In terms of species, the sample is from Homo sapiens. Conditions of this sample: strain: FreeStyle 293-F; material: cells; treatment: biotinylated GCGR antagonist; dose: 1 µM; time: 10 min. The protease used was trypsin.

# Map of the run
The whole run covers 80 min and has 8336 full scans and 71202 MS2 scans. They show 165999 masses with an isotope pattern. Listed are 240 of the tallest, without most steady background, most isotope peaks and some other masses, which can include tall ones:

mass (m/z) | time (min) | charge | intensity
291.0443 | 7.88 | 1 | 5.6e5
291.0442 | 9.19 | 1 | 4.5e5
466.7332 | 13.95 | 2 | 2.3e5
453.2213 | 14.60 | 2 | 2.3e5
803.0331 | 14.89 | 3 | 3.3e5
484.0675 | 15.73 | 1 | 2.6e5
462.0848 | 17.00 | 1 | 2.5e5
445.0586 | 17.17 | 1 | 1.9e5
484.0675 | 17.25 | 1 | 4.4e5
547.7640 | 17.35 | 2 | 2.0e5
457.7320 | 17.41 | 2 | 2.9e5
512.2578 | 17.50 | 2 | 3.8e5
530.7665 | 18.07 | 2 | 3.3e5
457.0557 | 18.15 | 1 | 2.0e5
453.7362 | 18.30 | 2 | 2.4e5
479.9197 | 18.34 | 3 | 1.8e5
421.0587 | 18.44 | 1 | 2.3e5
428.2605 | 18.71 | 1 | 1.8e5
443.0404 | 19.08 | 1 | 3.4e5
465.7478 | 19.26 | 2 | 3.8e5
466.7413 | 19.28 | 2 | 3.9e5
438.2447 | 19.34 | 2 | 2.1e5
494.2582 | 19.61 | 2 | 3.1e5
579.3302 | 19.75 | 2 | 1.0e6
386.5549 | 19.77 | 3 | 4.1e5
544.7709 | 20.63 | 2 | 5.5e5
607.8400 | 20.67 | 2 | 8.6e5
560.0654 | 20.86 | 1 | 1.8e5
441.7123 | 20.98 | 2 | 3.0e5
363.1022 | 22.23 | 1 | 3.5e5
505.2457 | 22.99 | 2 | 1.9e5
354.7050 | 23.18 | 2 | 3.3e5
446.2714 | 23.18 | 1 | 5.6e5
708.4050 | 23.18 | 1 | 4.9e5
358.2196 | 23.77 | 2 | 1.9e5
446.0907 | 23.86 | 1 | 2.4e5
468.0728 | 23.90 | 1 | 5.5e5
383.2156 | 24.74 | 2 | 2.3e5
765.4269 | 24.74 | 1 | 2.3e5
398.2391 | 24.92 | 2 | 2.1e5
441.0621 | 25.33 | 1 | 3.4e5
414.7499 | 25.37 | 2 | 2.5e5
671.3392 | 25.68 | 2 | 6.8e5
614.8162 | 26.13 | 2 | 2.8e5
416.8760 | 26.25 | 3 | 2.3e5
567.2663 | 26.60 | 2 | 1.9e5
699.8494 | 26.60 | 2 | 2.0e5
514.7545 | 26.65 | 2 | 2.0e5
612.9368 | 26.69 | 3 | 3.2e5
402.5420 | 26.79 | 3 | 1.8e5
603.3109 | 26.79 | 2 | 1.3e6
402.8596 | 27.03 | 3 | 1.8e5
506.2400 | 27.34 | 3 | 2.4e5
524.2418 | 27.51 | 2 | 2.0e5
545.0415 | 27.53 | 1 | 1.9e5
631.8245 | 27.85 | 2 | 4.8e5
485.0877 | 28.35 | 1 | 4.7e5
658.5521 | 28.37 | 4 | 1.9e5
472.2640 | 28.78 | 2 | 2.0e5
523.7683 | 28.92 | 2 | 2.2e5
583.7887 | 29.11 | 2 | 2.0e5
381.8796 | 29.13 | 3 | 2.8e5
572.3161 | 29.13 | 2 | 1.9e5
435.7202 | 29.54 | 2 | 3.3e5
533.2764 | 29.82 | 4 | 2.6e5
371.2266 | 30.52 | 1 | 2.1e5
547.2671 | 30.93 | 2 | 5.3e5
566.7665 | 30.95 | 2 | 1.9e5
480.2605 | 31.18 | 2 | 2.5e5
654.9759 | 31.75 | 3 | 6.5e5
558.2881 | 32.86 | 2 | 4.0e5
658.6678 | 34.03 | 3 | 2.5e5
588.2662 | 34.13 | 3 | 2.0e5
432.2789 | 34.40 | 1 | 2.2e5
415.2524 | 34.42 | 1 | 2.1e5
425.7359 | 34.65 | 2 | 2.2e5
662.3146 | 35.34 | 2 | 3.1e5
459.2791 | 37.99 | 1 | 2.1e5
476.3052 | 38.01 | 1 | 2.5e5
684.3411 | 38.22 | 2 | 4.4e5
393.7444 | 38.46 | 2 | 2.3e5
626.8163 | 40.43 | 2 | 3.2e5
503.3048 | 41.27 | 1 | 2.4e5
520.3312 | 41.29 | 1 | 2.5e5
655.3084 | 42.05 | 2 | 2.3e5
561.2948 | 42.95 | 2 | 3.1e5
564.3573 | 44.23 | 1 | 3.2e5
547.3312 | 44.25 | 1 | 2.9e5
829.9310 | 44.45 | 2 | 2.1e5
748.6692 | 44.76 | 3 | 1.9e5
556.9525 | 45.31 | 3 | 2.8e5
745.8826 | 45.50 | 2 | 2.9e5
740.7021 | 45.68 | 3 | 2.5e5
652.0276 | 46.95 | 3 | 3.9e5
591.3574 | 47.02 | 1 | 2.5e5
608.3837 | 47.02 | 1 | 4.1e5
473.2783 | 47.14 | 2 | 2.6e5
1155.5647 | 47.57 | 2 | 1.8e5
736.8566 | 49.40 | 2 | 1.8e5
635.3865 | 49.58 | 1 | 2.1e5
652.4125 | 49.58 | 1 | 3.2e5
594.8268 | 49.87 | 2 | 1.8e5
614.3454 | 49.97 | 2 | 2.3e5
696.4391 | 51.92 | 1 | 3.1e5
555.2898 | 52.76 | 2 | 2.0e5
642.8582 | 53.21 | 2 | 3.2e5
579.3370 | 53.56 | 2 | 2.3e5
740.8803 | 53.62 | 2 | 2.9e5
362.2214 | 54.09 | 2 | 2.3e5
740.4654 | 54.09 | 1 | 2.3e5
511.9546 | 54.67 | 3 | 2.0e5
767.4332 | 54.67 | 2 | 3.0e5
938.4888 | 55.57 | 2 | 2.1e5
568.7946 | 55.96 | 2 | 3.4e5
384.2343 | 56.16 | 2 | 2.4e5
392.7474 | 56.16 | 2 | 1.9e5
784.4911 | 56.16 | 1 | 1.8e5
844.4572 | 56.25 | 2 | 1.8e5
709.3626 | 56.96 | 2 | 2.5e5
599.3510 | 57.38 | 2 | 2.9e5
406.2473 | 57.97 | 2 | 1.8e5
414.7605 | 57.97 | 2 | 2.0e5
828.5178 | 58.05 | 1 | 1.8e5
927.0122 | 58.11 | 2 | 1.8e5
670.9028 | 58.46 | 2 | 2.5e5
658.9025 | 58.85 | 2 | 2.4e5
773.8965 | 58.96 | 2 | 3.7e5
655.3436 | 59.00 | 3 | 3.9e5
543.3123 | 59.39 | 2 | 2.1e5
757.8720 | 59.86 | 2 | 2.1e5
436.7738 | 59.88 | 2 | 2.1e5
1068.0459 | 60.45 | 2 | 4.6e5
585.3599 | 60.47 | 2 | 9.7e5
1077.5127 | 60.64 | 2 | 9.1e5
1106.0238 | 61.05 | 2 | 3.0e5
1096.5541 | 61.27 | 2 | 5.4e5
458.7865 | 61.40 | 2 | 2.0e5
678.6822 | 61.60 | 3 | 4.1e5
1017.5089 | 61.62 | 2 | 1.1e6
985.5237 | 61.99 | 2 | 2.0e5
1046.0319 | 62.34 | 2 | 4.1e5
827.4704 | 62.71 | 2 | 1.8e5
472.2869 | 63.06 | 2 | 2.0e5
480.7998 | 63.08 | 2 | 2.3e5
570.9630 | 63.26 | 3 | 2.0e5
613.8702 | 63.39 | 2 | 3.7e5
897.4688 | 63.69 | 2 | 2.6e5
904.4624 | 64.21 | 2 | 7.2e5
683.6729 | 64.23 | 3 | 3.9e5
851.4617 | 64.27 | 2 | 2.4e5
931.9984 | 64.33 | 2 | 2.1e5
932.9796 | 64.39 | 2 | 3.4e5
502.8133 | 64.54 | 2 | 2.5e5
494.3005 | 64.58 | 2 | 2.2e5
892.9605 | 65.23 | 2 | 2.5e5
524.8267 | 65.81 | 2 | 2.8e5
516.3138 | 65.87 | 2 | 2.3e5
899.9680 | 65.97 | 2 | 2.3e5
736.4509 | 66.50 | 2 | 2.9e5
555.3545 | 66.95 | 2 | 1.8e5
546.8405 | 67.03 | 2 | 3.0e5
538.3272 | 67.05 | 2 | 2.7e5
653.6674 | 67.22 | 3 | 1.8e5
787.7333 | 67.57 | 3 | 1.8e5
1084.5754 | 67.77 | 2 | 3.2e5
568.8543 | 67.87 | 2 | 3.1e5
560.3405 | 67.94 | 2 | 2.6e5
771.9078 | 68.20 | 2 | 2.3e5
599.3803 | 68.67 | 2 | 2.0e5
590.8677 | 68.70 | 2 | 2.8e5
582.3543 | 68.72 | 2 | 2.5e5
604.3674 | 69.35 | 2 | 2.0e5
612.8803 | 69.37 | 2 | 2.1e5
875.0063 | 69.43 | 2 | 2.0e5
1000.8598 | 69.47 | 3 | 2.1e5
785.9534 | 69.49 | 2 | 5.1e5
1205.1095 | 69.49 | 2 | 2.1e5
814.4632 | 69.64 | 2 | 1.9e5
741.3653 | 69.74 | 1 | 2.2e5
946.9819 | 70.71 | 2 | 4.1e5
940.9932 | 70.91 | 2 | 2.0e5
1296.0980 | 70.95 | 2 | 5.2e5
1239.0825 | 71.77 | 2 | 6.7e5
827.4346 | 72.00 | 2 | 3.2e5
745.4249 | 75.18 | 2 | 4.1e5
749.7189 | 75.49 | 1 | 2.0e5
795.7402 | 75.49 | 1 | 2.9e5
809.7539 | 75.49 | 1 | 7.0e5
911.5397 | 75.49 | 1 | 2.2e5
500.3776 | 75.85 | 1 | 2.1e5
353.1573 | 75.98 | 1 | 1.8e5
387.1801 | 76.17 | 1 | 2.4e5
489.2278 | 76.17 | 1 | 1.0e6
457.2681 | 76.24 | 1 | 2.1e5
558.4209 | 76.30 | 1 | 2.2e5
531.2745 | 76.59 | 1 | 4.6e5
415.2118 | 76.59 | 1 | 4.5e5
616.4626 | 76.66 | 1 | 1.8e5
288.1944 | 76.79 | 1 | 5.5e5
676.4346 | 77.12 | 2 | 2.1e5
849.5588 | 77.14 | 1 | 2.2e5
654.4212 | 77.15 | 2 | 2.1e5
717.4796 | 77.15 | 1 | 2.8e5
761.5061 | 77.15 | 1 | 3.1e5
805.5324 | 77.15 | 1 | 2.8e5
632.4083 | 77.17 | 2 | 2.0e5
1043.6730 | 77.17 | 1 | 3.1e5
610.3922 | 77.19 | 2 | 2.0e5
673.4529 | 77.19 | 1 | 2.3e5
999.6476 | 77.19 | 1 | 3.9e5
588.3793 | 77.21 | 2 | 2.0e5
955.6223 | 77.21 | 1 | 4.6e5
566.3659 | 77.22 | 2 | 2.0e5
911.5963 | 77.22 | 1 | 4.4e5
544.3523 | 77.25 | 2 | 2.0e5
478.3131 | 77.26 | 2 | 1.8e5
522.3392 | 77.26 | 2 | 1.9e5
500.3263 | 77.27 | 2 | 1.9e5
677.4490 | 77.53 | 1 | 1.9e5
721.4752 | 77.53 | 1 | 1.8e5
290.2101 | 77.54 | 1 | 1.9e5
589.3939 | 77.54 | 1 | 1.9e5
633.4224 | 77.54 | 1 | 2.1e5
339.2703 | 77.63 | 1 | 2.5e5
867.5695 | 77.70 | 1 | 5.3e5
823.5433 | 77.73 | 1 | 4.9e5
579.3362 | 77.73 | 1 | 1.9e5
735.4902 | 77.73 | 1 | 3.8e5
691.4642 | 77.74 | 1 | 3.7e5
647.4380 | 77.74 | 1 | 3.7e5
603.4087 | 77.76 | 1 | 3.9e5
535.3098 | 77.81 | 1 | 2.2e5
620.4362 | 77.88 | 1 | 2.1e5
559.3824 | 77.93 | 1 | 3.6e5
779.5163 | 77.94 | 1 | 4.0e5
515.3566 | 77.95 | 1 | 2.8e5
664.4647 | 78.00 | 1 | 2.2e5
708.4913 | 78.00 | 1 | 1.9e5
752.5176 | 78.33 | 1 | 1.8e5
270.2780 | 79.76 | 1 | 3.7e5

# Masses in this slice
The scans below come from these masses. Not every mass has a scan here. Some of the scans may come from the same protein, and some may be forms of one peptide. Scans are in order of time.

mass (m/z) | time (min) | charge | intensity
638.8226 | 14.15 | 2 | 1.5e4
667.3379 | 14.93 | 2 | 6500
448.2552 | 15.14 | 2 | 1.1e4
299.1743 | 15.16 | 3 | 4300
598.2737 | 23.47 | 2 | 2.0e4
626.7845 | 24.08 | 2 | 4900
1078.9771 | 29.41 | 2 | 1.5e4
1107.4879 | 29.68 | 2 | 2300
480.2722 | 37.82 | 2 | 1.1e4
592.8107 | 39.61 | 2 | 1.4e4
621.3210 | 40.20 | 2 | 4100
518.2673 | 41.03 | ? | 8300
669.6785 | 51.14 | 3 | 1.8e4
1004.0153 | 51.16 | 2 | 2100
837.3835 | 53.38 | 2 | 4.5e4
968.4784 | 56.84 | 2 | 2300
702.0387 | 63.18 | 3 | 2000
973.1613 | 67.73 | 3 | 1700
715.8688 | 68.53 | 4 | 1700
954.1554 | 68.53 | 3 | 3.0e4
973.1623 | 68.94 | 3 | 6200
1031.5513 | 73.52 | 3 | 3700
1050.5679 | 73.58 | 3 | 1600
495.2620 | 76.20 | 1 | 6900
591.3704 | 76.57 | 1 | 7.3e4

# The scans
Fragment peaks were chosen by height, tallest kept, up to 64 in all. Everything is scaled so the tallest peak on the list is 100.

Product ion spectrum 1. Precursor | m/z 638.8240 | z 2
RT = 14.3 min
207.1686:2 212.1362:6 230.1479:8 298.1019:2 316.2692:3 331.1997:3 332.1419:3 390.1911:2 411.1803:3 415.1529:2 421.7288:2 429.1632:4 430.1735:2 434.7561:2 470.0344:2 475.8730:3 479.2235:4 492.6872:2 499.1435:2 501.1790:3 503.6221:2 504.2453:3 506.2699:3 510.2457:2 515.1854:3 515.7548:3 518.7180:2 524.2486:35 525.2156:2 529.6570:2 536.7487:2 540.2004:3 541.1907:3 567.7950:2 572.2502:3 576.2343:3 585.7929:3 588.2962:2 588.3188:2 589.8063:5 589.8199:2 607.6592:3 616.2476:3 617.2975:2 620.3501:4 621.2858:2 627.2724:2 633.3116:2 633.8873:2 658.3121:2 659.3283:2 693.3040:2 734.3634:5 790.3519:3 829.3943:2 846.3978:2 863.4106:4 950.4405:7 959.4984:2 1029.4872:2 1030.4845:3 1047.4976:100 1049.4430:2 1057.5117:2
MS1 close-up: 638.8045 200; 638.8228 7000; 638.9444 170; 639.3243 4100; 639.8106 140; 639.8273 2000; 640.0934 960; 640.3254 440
Candidates, best first:
#1 TKPSEDSLSGQK, probability 99%
From: RNA-binding protein FXR2 (FXR2, P51116)
Labelled peaks:
ion	m/z
y7	734.3634
y8	863.4106
y9	950.4405
y10	1047.4976
y10^2	524.2486
y11^2	588.2962
b2	230.1479
b6	658.3121
y8-NH3	846.3978
y10-H2O	1029.4872
y10-NH3	1030.4845
b2-H2O	212.1362
internal-PSED	429.1632

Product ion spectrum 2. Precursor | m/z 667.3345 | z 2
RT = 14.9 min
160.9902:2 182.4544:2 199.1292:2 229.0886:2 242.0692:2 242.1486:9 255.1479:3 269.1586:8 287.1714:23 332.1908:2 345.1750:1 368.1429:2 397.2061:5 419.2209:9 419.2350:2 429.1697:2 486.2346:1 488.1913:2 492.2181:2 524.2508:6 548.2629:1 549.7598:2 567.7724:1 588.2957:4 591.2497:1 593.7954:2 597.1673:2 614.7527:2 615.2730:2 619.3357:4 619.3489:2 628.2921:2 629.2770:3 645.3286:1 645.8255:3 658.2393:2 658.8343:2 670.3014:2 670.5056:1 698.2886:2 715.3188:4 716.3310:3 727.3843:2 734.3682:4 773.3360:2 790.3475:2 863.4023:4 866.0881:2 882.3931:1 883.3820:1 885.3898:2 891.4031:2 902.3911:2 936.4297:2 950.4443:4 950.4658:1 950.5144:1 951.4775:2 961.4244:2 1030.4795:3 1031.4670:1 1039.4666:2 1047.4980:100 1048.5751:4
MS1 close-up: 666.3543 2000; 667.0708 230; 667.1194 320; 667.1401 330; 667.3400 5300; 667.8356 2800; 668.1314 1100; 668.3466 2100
Compared with scan 1, the neutral mass is about 57.02 Da heavier. Shared peaks include scan 1's y7, y8, y9, y10, y10^2 and y11^2. Moved by the same mass: that scan's b2 to 287.1714, b6 to 715.3188.
Candidates, best first:
#1 [+57.0215]-TKPSEDSLSGQK, probability 85%
#2 other, probability 15%
From: RNA-binding protein FXR2 (FXR2, P51116)
Labelled peaks:
ion	m/z
y3	332.1908
y4	419.2209
y6	619.3357
y7	734.3682
y8	863.4023
y9	950.4443
y10	1047.4980
y10^2	524.2508
y11^2	588.2957
b2	287.1714
b6	715.3188
y10-NH3	1030.4795
b2-H2O	269.1586
b6-NH3	698.2886
internal-SLSG	345.1750
internal-PSEDSL	629.2770

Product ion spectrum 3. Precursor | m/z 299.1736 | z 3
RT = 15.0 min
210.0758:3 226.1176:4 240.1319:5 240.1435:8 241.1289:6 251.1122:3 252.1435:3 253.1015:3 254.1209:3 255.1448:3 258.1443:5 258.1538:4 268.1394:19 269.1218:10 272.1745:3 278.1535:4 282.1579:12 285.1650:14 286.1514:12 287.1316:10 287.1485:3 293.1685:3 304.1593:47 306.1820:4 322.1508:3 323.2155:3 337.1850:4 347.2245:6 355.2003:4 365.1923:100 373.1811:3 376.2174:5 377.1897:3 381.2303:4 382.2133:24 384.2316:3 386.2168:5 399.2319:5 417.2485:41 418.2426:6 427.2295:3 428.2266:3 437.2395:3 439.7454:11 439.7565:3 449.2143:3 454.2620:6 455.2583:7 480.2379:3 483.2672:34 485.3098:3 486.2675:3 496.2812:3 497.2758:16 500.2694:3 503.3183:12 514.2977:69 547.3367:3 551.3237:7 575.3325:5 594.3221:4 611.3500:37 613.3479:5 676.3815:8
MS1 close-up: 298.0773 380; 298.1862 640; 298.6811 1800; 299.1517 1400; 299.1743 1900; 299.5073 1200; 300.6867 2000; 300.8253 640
Candidates, best first:
#1 QRPPLER, probability 99%
From: RNA-binding protein FXR2 (FXR2, P51116)
Labelled peaks:
ion	m/z
y2	304.1593
y3	417.2485
y4	514.2977
y5	611.3500
y5^2	306.1820
y6^2	384.2316
b2	285.1650
b3	382.2133
b4^2	240.1435
y2-H2O	286.1514
y2-NH3	287.1316
y3-H2O	399.2319
y4-H2O	496.2812
y4-NH3	497.2758
y5-NH3	594.3221
b2-NH3	268.1394
b3-NH3	365.1923
b5-NH3	575.3325
prec-H2O^3	293.1685
internal-PPLE	437.2395

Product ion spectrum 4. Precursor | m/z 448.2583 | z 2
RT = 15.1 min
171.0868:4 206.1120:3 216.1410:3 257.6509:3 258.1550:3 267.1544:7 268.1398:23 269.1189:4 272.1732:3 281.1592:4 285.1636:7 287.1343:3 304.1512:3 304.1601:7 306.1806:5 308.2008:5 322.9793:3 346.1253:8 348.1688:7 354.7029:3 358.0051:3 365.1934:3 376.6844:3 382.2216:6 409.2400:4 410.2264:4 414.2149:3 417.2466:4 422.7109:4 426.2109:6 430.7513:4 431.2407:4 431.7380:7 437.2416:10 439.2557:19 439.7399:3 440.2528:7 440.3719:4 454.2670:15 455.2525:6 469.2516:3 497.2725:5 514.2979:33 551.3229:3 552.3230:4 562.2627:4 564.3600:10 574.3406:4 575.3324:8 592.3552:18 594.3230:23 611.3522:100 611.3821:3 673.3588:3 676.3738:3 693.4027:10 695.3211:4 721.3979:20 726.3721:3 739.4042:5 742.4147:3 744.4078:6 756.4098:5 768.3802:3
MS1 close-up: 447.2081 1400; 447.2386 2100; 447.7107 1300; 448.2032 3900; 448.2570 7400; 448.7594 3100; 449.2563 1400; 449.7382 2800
The same neutral mass as scan 3, in a different charge state and at about the same time. The peaks in common include scan 3's b2, b3, y2, y3, y4, y5 and y5^2.
Candidates, best first:
#1 QRPPLER, probability 99%
From: RNA-binding protein FXR2 (FXR2, P51116)
Labelled peaks:
ion	m/z
y2	304.1601
y3	417.2466
y4	514.2979
y4^2	257.6509
y5	611.3522
y5^2	306.1806
b2	285.1636
b3	382.2216
b5	592.3552
b6	721.3979
y2-NH3	287.1343
y4-NH3	497.2725
y5-NH3	594.3230
b2-H2O	267.1544
b2-NH3	268.1398
b3-NH3	365.1934
b5-H2O	574.3406
b5-NH3	575.3324
a5	564.3600
a6	693.4027
prec-H2O^2	439.2557
prec-NH3^2	439.7399
internal-PPLE	437.2416

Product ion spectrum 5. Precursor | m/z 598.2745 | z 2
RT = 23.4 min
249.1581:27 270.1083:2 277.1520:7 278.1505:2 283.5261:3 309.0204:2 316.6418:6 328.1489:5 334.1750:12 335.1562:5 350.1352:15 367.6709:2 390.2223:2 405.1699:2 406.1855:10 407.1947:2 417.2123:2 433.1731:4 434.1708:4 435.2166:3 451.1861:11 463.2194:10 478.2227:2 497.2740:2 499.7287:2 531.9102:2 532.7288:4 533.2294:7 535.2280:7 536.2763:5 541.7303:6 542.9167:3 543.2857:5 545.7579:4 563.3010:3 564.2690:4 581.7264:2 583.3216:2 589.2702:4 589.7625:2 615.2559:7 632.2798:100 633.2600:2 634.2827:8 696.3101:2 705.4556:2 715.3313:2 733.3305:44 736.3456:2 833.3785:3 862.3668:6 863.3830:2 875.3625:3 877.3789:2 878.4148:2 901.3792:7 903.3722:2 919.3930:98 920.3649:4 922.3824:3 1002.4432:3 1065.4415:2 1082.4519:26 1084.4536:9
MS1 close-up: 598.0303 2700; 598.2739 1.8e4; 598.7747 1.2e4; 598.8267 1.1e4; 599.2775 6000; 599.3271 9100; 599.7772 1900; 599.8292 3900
Candidates, best first:
#1 IYGETPEAC[+57.0215]R, probability 99%
From: RNA-binding protein FXR2 (FXR2, P51116)
Labelled peaks:
ion	m/z
y3	406.1855
y4	535.2280
y5	632.2798
y5^2	316.6418
y6	733.3305
y7	862.3668
y8	919.3930
y9	1082.4519
y9^2	541.7303
b2	277.1520
b3	334.1750
b4	463.2194
b5	564.2690
y5-NH3	615.2559
y8-H2O	901.3792
y9-NH3	1065.4415
y9-H2O^2	532.7288
a2	249.1581
prec-H2O^2	589.2702
prec-NH3^2	589.7625
internal-ETP	328.1489
internal-YGE	350.1352

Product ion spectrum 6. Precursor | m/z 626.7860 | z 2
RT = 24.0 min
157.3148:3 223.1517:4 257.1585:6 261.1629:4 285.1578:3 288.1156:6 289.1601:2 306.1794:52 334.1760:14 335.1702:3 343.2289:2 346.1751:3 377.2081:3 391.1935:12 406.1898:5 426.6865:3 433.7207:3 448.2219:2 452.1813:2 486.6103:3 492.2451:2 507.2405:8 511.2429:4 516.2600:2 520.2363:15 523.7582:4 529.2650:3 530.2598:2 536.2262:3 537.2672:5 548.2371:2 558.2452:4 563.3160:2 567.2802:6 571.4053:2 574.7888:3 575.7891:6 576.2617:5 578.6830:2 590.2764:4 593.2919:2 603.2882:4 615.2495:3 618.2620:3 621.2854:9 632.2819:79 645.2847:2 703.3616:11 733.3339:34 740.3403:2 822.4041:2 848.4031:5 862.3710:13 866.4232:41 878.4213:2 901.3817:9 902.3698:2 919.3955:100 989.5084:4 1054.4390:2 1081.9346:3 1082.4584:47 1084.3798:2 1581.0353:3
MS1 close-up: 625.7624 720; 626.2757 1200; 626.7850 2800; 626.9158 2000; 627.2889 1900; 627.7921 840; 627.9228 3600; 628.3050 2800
Relative to scan 5, this peptide measures about 57.02 Da heavier. Shared peaks include scan 5's y3, y5, y6, y7, y8 and y9. Moved by the same mass: scan 5's b2 to 334.1760, b3 to 391.1935, b4 to 520.2363, b5 to 621.2854.
Candidates, best first:
#1 [+57.0215]-IYGETPEAC[+57.0215]R, probability 85%
#2 other, probability 15%
From: RNA-binding protein FXR2 (FXR2, P51116)
Labelled peaks:
ion	m/z
y3	406.1898
y5	632.2819
y6	733.3339
y7	862.3710
y8	919.3955
y9	1082.4584
b2	334.1760
b3	391.1935
b4	520.2363
b5	621.2854
y5-NH3	615.2495
y8-H2O	901.3817
y8-NH3	902.3698
b5-H2O	603.2882
a2	306.1794
a4	492.2451
a5	593.2919
prec-NH3^2	618.2620

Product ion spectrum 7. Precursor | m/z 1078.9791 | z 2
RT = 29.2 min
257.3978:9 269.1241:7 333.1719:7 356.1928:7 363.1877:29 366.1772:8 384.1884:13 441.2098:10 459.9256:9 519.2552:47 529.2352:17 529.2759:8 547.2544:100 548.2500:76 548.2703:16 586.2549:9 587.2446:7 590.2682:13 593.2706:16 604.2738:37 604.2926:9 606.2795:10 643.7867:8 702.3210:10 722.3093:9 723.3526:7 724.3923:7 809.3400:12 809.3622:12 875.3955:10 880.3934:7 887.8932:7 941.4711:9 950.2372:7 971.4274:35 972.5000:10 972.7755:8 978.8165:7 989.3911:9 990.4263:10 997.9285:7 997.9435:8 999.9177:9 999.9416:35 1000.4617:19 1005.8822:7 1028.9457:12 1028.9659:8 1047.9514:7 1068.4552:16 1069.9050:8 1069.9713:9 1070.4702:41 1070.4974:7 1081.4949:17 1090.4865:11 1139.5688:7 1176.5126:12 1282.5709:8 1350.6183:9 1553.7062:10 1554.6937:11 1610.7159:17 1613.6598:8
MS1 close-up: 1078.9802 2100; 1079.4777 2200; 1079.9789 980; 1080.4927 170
Candidates, best first:
#1 TGGPAYGPSSDVSTASETESEK, probability 99%
From: RNA-binding protein FXR2 (FXR2, P51116)
Labelled peaks:
ion	m/z
y3	363.1877
y5	593.2706
y6	722.3093
y7	809.3622
y8	880.3934
y10	1068.4552
y12	1282.5709
y15	1553.7062
y16	1610.7159
y19^2	971.4274
y20^2	999.9416
b5	384.1884
b6	547.2544
b7	604.2738
b10	875.3955
b11	990.4263
b13	1176.5126
b5-H2O	366.1772
b6-H2O	529.2352
b7-H2O	586.2549
a5	356.1928
a6	519.2552
prec-H2O^2	1069.9713
prec-NH3^2	1070.4702

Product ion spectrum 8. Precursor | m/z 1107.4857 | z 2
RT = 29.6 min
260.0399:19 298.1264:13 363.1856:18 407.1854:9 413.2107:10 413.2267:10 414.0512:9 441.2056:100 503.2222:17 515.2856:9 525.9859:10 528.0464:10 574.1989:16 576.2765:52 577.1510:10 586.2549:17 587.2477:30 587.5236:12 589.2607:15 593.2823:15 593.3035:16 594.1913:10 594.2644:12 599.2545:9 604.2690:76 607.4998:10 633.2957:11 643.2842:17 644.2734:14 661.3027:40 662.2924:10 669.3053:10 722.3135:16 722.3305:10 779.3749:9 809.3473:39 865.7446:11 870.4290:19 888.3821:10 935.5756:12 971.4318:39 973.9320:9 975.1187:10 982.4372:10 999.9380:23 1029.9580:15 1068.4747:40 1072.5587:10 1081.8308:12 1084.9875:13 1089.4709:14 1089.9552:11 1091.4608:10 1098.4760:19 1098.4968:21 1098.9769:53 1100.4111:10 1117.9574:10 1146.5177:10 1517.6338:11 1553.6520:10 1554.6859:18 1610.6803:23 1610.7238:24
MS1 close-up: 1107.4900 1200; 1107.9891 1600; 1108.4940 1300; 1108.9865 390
Candidates, best first:
#1 [+57.0215]-TGGPAYGPSSDVSTASETESEK, probability 40%
#2 other, probability 60%
From: RNA-binding protein FXR2 (FXR2, P51116), if the peptide is right
Labelled peaks:
ion	m/z
y3	363.1856
y5	593.2823
y6	722.3135
y7	809.3473
y10	1068.4747
y15	1553.6520
y16	1610.7238
y19^2	971.4318
y20^2	999.9380
b5	441.2056
b6	604.2690
b7	661.3027
b12	1146.5177
b6-H2O	586.2549
b7-H2O	643.2842
a5	413.2107
a6	576.2765
a7	633.2957
prec-H2O^2	1098.4760
prec-NH3^2	1098.9769

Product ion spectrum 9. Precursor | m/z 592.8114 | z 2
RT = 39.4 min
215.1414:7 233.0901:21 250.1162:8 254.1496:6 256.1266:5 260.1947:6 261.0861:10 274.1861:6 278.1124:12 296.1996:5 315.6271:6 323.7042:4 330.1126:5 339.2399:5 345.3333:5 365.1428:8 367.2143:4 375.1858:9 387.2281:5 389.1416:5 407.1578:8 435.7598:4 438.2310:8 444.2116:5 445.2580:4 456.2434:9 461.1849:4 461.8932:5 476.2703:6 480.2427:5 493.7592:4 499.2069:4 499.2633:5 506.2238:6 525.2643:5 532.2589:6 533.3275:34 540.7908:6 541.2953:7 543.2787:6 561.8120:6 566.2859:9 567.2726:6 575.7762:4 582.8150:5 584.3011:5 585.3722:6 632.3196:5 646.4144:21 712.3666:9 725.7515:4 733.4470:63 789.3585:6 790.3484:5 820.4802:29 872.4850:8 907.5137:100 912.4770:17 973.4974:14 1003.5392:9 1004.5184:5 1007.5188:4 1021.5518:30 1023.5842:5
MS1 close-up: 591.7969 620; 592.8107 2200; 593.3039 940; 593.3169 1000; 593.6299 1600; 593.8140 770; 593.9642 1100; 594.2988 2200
Candidates, best first:
#1 YNSSSISSVLK, probability 99%
From: RNA-binding protein FXR2 (FXR2, P51116)
Labelled peaks:
ion	m/z
y2	260.1947
y5	533.3275
y6	646.4144
y6^2	323.7042
y7	733.4470
y8	820.4802
y9	907.5137
y10	1021.5518
b2	278.1124
b3	365.1428
y9-H2O^2	445.2580
y10-H2O	1003.5392
y10-NH3	1004.5184
b2-NH3	261.0861
a2	250.1162
prec-NH3^2	584.3011
internal-SSSI	375.1858

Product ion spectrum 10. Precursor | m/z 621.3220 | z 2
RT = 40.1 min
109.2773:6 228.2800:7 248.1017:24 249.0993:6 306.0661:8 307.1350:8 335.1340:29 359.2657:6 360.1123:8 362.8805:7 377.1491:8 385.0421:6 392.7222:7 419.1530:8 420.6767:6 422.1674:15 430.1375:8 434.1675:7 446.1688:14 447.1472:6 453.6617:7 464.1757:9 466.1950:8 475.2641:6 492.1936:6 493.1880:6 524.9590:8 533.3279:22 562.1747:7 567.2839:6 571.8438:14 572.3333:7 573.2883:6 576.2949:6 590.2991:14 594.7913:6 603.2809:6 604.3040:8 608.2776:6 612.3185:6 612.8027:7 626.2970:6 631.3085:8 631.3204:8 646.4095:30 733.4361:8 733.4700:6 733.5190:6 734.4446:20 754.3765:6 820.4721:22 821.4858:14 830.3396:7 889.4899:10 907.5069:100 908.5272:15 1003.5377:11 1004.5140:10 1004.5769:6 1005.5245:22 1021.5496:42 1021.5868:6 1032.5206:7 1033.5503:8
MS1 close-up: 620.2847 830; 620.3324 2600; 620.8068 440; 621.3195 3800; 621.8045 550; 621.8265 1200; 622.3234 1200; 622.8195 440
Relative to scan 9, this peptide measures about 57.02 Da heavier. Recurring here: that scan's y5, y6, y7, y8, y9 and y10. Moved by the same mass: scan 9's b2 to 335.1340, b3 to 422.1674.
Candidates, best first:
#1 [+57.0215]-YNSSSISSVLK, probability 80%
#2 other, probability 20%
From: RNA-binding protein FXR2 (FXR2, P51116), if the peptide is right
Labelled peaks:
ion	m/z
y3	359.2657
y5	533.3279
y6	646.4095
y7	733.4361
y8	820.4721
y9	907.5069
y10	1021.5496
b2	335.1340
b3	422.1674
y9-H2O	889.4899
y10-H2O	1003.5377
y10-NH3	1004.5140
a2	307.1350
prec-H2O^2	612.3185
prec-NH3^2	612.8027

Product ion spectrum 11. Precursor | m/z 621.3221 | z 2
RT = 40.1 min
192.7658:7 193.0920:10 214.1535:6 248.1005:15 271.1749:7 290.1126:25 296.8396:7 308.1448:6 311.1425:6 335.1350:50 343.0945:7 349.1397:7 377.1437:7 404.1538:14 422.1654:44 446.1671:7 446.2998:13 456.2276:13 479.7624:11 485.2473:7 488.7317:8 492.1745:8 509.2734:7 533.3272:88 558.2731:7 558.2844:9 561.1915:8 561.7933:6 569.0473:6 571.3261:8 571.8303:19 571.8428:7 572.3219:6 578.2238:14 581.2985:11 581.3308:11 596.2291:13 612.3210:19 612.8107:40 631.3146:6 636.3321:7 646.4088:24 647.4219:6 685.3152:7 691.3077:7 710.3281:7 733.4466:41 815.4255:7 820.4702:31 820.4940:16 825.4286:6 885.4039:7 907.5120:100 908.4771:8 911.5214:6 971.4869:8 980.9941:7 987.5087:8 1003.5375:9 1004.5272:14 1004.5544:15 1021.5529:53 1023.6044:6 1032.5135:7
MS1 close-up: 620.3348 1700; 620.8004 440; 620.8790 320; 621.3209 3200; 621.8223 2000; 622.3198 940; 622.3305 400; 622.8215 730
Relative to scan 9, the neutral mass is about 57.02 Da heavier. The peaks in common include that scan's y5, y6, y7, y8, y9 and y10. Shifted by that mass: scan 9's b2 to 335.1350, b3 to 422.1654.
Candidates, best first:
#1 [+57.0215]-YNSSSISSVLK, probability 90%
From: RNA-binding protein FXR2 (FXR2, P51116)
Labelled peaks:
ion	m/z
y4	446.2998
y5	533.3272
y6	646.4088
y7	733.4466
y8	820.4702
y9	907.5120
y10	1021.5529
b2	335.1350
b3	422.1654
b5	596.2291
y10-H2O	1003.5375
y10-NH3	1004.5272
b3-H2O	404.1538
b4-NH3	492.1745
b5-H2O	578.2238
b6-H2O	691.3077
prec-H2O^2	612.3210
prec-NH3^2	612.8107

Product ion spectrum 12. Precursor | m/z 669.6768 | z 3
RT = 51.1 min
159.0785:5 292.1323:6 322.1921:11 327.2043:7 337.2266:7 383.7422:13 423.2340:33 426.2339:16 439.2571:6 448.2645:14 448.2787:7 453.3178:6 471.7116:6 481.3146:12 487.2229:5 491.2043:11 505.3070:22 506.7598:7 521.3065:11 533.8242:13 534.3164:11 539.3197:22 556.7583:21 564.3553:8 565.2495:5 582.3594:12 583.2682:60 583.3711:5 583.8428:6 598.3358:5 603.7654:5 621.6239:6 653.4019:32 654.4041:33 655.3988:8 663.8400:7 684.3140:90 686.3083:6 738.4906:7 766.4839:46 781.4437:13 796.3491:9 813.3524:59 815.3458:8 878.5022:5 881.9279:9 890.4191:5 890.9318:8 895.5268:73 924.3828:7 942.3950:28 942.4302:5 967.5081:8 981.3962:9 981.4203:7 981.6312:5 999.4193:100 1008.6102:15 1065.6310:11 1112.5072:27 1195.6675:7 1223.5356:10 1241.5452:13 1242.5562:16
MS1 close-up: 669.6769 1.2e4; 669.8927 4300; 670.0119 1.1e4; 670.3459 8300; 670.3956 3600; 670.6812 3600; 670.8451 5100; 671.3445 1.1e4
Candidates, best first:
#1 KVPGVTAIELGEETC[+57.0215]TFR, probability 99%
From: RNA-binding protein FXR2 (FXR2, P51116)
Labelled peaks:
ion	m/z
y2	322.1921
y3	423.2340
y4	583.2682
y4^2	292.1323
y5	684.3140
y6	813.3524
y7	942.3950
y7^2	471.7116
y8	999.4193
y9	1112.5072
y9^2	556.7583
y10	1241.5452
y16^2	890.4191
b5	481.3146
b6	582.3594
b7	653.4019
b7^2	327.2043
b8	766.4839
b8^2	383.7422
b9	895.5268
b9^2	448.2645
b10	1008.6102
b11	1065.6310
y4-H2O	565.2495
y7-H2O	924.3828
y8-H2O	981.4203
y8-H2O^2	491.2043
y10-H2O	1223.5356
y16-NH3^2	881.9279
b6-H2O	564.3553
b9-NH3	878.5022
b9-H2O^2	439.2571
a5	453.3178
a8	738.4906
internal-PGVTA	426.2339
internal-PGVTAI	539.3197
y10 13C	1242.5562

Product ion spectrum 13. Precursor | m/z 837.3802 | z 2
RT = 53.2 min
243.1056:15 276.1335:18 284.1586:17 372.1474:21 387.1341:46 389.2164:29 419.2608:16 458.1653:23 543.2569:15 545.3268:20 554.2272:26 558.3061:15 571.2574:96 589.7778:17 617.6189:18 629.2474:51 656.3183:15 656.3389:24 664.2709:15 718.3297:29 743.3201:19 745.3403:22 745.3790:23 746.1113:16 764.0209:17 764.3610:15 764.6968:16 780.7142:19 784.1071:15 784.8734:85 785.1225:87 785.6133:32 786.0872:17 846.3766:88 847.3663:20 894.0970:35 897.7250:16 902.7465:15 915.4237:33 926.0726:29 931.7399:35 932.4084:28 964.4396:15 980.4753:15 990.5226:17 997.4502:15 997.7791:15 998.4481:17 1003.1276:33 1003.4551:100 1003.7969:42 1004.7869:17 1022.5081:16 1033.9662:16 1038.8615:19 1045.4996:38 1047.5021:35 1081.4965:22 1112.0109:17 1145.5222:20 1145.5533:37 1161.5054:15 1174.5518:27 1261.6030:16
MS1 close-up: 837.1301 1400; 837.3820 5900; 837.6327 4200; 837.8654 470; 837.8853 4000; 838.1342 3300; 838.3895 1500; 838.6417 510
Candidates, best first:
#1 [+57.0215]-ANEQEPC[+57.0215]GWWLAR, probability 30%
#2 other, probability 70%
From: RNA-binding protein FXR2 (FXR2, P51116), if the peptide is right
Labelled peaks:
ion	m/z
y4	545.3268
y8	1045.4996
y9	1174.5518
b2	243.1056
b3	372.1474
b5	629.2474

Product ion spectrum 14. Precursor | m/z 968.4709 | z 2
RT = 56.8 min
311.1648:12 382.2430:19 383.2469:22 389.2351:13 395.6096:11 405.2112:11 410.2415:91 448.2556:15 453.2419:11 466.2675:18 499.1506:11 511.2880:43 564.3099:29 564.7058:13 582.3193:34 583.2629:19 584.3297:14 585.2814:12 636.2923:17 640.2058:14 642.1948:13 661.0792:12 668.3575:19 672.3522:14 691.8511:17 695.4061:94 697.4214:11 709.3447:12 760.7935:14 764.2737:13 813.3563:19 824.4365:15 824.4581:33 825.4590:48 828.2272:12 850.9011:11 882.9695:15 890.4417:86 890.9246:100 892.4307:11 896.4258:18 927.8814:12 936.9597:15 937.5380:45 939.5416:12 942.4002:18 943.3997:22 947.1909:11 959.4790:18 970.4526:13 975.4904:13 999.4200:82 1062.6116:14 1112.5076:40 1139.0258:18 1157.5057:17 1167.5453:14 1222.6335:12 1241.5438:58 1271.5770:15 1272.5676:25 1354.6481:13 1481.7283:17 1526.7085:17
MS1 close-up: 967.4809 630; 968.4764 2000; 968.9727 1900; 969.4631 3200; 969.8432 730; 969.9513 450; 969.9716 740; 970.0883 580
Against scan 12, this peptide measures about 71.08 Da lighter. The peaks in common include scan 12's y4, y6, y7, y8, y9 and y10. Shifted by that mass: scan 12's b5 to 410.2415 (b4 here), b6 to 511.2880 (b5 here), b7 to 582.3193 (b6 here), b8 to 695.4061 (b7 here), b9 to 824.4581 (b8 here).
Candidates, best first:
#1 [+57.0215]-VPGVTAIELGEETC[+57.0215]TFR, probability 90%
From: RNA-binding protein FXR2 (FXR2, P51116)
Labelled peaks:
ion	m/z
y4	583.2629
y6	813.3563
y7	942.4002
y8	999.4200
y9	1112.5076
y10	1241.5438
y11	1354.6481
y13	1526.7085
y16^2	890.4417
b4	410.2415
b5	511.2880
b6	582.3193
b7	695.4061
b8	824.4581
b9	937.5380
b6-H2O	564.3099
a4	382.2430
prec-H2O^2	959.4790
y7 13C	943.3997

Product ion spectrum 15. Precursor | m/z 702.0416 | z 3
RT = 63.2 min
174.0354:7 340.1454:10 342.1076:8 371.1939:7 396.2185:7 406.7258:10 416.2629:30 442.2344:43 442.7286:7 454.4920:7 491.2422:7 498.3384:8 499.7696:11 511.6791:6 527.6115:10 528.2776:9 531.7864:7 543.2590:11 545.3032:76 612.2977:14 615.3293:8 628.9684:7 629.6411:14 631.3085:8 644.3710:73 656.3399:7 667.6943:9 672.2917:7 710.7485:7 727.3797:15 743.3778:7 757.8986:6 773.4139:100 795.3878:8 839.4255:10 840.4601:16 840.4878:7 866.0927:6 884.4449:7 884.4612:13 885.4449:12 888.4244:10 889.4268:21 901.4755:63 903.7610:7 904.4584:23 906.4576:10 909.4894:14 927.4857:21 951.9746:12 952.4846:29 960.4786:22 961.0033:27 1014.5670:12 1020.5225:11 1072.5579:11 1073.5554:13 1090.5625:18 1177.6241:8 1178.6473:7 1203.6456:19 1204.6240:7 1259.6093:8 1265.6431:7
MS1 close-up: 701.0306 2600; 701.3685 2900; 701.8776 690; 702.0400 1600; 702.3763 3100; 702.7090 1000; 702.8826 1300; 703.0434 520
Candidates, best first:
#1 ALLEYHLSYLQEVEQLR, probability 99%
From: RNA-binding protein FXR2 (FXR2, P51116)
Labelled peaks:
ion	m/z
y3	416.2629
y4	545.3032
y5	644.3710
y6	773.4139
y7	901.4755
y8	1014.5670
y9	1177.6241
y12^2	757.8986
y13^2	839.4255
y15^2	960.4786
b6	727.3797
b7	840.4601
b8	927.4857
b9	1090.5625
b10	1203.6456
y4-NH3	528.2776
y7-NH3	884.4449
y7-H2O^2	442.2344
y7-NH3^2	442.7286
y15-NH3^2	951.9746
b8-H2O	909.4894
b9-H2O	1072.5579
internal-LQE	371.1939
internal-LEYH	543.2590
b9-H2O 13C	1073.5554

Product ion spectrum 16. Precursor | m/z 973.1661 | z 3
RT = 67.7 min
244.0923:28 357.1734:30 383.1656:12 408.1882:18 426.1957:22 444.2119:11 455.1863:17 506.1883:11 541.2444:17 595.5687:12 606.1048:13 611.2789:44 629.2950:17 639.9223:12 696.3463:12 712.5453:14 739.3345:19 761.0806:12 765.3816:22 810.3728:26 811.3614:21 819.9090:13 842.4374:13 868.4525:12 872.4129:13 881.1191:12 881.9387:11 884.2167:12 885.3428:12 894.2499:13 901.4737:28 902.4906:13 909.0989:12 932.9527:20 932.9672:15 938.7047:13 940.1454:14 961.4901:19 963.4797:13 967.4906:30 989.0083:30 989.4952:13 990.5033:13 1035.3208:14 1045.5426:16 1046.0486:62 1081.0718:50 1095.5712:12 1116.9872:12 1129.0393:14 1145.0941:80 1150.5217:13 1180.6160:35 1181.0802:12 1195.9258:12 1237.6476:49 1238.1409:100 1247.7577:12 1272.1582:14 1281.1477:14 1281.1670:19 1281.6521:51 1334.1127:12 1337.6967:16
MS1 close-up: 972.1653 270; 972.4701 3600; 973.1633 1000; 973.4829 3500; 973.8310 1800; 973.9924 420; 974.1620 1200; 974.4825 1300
Candidates, best first:
#1 ENISNAQALLEYH[+57.0215]LSYLQEVEQLR, probability 30%
#2 ENISNAQALLE[+57.0215]YHLSYLQEVEQLR, probability 5%
#3 other, probability 65%
Localization is not certain.
From: RNA-binding protein FXR2 (FXR2, P51116), if the peptide is right
Labelled peaks for the leading candidate:
ion	m/z
y7	901.4737
y15^2	989.0083
y16^2	1045.5426
y17^2	1081.0718
y18^2	1145.0941
y19^2	1180.6160
y20^2	1237.6476
y21^2	1281.1477
y22^2	1337.6967
b2	244.0923
b3	357.1734
b4	444.2119
b6	629.2950
y21-H2O^2	1272.1582
b4-H2O	426.1957
b6-H2O	611.2789
b7-H2O	739.3345
b8-H2O	810.3728
b8-NH3	811.3614
b19-NH3^2	1129.0393
prec-NH3^3	967.4906
y20^2 13C	1238.1409

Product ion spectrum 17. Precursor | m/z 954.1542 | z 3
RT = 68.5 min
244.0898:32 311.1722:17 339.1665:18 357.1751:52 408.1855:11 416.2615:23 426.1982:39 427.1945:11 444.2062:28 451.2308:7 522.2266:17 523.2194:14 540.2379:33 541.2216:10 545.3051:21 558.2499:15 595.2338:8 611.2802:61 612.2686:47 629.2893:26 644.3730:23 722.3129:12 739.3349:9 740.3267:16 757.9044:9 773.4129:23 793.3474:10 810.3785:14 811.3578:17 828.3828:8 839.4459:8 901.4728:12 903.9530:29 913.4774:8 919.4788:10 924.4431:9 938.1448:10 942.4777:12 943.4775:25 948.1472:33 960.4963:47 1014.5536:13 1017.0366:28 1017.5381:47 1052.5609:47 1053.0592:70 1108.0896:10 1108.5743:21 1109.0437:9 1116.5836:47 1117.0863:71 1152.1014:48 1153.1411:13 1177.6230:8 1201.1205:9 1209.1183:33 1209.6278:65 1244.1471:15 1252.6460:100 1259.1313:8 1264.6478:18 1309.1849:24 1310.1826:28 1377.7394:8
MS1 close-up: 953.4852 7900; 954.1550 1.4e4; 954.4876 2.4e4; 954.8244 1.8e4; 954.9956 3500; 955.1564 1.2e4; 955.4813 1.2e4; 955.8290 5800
Relative to scan 15, the neutral mass is about 756.34 Da heavier. Recurring here: that scan's y4, y5, y6, y7, y8, y9, y12^2 and y15^2.
Candidates, best first:
#1 ENISNAQALLEYHLSYLQEVEQLR, probability 99%
From: RNA-binding protein FXR2 (FXR2, P51116)
Labelled peaks:
ion	m/z
y3	416.2615
y4	545.3051
y5	644.3730
y6	773.4129
y7	901.4728
y8	1014.5536
y9	1177.6230
y10	1264.6478
y11	1377.7394
y12^2	757.9044
y14^2	903.9530
y15^2	960.4963
y16^2	1017.0366
y17^2	1052.5609
y18^2	1116.5836
y19^2	1152.1014
y20^2	1209.1183
y21^2	1252.6460
y22^2	1309.1849
b2	244.0898
b3	357.1751
b4	444.2062
b5	558.2499
b6	629.2893
b8	828.3828
b19^2	1109.0437
b3-H2O	339.1665
b4-H2O	426.1982
b5-H2O	540.2379
b5-NH3	541.2216
b6-H2O	611.2802
b6-NH3	612.2686
b7-H2O	739.3349
b7-NH3	740.3267
b8-H2O	810.3785
b8-NH3	811.3578
b9-NH3	924.4431
prec-H2O^3	948.1472
y16^2 13C	1017.5381
y17^2 13C	1053.0592
y18^2 13C	1117.0863
y20^2 13C	1209.6278

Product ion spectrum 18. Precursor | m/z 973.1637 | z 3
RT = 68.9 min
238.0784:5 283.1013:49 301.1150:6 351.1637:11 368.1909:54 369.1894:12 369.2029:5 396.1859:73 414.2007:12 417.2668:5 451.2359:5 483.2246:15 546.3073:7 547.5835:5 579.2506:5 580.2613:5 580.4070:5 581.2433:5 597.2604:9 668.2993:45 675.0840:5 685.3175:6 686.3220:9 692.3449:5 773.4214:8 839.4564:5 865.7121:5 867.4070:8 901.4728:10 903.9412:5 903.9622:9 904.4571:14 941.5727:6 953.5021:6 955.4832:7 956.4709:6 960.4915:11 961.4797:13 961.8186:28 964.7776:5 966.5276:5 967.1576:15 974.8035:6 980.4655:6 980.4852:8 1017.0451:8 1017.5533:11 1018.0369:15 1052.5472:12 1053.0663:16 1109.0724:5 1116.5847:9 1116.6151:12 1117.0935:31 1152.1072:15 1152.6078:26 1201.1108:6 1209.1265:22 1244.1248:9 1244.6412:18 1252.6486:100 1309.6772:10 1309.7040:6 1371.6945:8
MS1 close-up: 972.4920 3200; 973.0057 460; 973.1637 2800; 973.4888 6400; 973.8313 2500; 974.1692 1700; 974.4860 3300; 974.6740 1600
Candidates, best first:
#1 [+57.0215]-ENISNAQALLEYHLSYLQEVEQLR, probability 30%
#2 E[+57.0215]NISNAQALLEYHLSYLQEVEQLR, probability 5%
#3 other, probability 65%
Localization is not certain.
From: RNA-binding protein FXR2 (FXR2, P51116), if the peptide is right
Labelled peaks for the leading candidate:
ion	m/z
y6	773.4214
y7	901.4728
y7^2	451.2359
y14^2	903.9622
y15^2	960.4915
y16^2	1017.0451
y17^2	1052.5472
y18^2	1116.5847
y19^2	1152.1072
y20^2	1209.1265
y21^2	1252.6486
b2	301.1150
b3	414.2007
b6	686.3220
y21-NH3^2	1244.1248
b2-H2O	283.1013
b3-H2O	396.1859
b4-H2O	483.2246
b5-H2O	597.2604
b6-H2O	668.2993
b8-H2O	867.4070
b9-H2O	980.4852
prec-H2O^3	967.1576
y14^2 13C	904.4571
y16^2 13C	1017.5533
y19^2 13C	1152.6078

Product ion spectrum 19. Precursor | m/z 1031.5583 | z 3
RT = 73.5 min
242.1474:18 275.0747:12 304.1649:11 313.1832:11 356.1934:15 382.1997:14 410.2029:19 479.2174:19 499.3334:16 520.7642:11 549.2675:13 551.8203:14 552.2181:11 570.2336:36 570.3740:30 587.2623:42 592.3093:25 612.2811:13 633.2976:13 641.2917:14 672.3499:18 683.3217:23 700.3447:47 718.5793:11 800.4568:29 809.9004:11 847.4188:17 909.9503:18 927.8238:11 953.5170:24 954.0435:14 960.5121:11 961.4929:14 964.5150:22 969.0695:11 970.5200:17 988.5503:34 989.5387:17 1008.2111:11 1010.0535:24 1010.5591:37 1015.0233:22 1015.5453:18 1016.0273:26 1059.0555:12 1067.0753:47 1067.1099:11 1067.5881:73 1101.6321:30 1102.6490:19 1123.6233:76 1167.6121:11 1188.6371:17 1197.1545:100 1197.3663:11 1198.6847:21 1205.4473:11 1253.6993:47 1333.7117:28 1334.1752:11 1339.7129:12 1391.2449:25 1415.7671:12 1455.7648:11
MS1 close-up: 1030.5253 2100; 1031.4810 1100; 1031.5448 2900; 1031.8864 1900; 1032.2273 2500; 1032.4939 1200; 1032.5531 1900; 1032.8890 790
Candidates, best first:
#1 ALGANC[+57.0215]IFLNITNSELFILSTTEAPVKR, probability 99%
From: RNA-binding protein FXR2 (FXR2, P51116)
Labelled peaks:
ion	m/z
y4	499.3334
y5	570.3740
y7	800.4568
y9	988.5503
y10	1101.6321
y17^2	953.5170
y18^2	1010.0535
y19^2	1067.0753
y20^2	1123.6233
y21^2	1197.1545
y22^2	1253.6993
y23^2	1333.7117
b3	242.1474
b4	313.1832
b6	587.2623
b7	700.3447
b8	847.4188
b9	960.5121
y9-H2O	970.5200
y21-NH3^2	1188.6371
b5-NH3	410.2029
b6-NH3	570.2336
b7-NH3	683.3217
a7	672.3499
internal-LGAN	356.1934
y18^2 13C	1010.5591

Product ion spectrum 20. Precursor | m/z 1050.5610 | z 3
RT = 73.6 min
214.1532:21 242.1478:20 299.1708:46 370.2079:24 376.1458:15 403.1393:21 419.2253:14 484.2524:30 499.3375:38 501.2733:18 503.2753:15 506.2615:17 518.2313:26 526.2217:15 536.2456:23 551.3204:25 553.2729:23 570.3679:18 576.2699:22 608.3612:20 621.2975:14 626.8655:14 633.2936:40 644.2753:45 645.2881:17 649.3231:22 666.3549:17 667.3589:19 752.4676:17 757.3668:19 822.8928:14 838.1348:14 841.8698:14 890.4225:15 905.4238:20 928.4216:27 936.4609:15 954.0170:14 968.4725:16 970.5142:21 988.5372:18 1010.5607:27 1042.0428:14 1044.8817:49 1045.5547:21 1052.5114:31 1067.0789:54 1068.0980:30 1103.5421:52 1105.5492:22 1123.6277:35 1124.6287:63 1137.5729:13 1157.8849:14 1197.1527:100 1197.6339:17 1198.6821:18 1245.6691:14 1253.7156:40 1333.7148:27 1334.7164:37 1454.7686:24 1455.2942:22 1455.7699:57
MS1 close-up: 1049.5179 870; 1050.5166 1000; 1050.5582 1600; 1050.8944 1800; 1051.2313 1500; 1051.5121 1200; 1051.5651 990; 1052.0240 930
Candidates, best first:
#1 [+57.0215]-ALGANC[+57.0215]IFLNITNSELFILSTTEAPVKR, probability 40%
#2 other, probability 60%
From: RNA-binding protein FXR2 (FXR2, P51116), if the peptide is right
Labelled peaks:
ion	m/z
y4	499.3375
y5	570.3679
y9	988.5372
y10^2	551.3204
y19^2	1067.0789
y20^2	1123.6277
y21^2	1197.1527
y22^2	1253.7156
y23^2	1333.7148
y26^2	1454.7686
b2	242.1478
b3	299.1708
b4	370.2079
b5	484.2524
b6	644.2753
b7	757.3668
y9-H2O	970.5142
a2	214.1532
prec-NH3^3	1044.8817
internal-GANC[+57.0215]	403.1393

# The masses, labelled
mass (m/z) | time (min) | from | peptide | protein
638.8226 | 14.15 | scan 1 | TKPSEDSLSGQK | FXR2
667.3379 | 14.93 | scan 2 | [+57.0215]-TKPSEDSLSGQK | FXR2
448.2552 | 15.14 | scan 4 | QRPPLER | FXR2
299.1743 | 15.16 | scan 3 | QRPPLER | FXR2
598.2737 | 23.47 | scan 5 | IYGETPEAC[+57.0215]R | FXR2
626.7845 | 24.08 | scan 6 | [+57.0215]-IYGETPEAC[+57.0215]R | FXR2
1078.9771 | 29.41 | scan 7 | TGGPAYGPSSDVSTASETESEK | FXR2
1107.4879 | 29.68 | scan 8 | [+57.0215]-TGGPAYGPSSDVSTASETESEK (only a guess) | FXR2, if the peptide is right
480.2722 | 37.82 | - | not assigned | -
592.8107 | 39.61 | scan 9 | YNSSSISSVLK | FXR2
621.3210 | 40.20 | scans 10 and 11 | [+57.0215]-YNSSSISSVLK | FXR2
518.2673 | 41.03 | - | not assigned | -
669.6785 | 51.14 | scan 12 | KVPGVTAIELGEETC[+57.0215]TFR | FXR2
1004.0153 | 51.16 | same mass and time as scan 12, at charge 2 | KVPGVTAIELGEETC[+57.0215]TFR | FXR2
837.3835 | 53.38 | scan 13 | [+57.0215]-ANEQEPC[+57.0215]GWWLAR (only a guess) | FXR2, if the peptide is right
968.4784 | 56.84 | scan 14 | [+57.0215]-VPGVTAIELGEETC[+57.0215]TFR | FXR2
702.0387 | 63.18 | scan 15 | ALLEYHLSYLQEVEQLR | FXR2
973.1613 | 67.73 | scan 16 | ENISNAQALLEYH[+57.0215]LSYLQEVEQLR (only a guess) | FXR2, if the peptide is right
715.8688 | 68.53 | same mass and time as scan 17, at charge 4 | ENISNAQALLEYHLSYLQEVEQLR | FXR2
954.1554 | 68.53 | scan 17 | ENISNAQALLEYHLSYLQEVEQLR | FXR2
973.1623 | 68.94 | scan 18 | [+57.0215]-ENISNAQALLEYHLSYLQEVEQLR (only a guess) | FXR2, if the peptide is right
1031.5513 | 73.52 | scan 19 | ALGANC[+57.0215]IFLNITNSELFILSTTEAPVKR | FXR2
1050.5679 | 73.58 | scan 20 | [+57.0215]-ALGANC[+57.0215]IFLNITNSELFILSTTEAPVKR (only a guess) | FXR2, if the peptide is right
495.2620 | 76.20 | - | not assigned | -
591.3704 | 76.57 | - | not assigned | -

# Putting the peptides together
- Scans 1, 2, 3, 4, 5, 6, 7, 9, 11, 12, 14, 15, 17 and 19: 10 peptides of RNA-binding protein FXR2 (FXR2, P51116). These scans cover residues 163-190, 256-283, 352-375, 438-459, 502-512 and 624-642 of its 673 residues. Scans 8, 10, 13, 16, 18 and 20 may belong here too.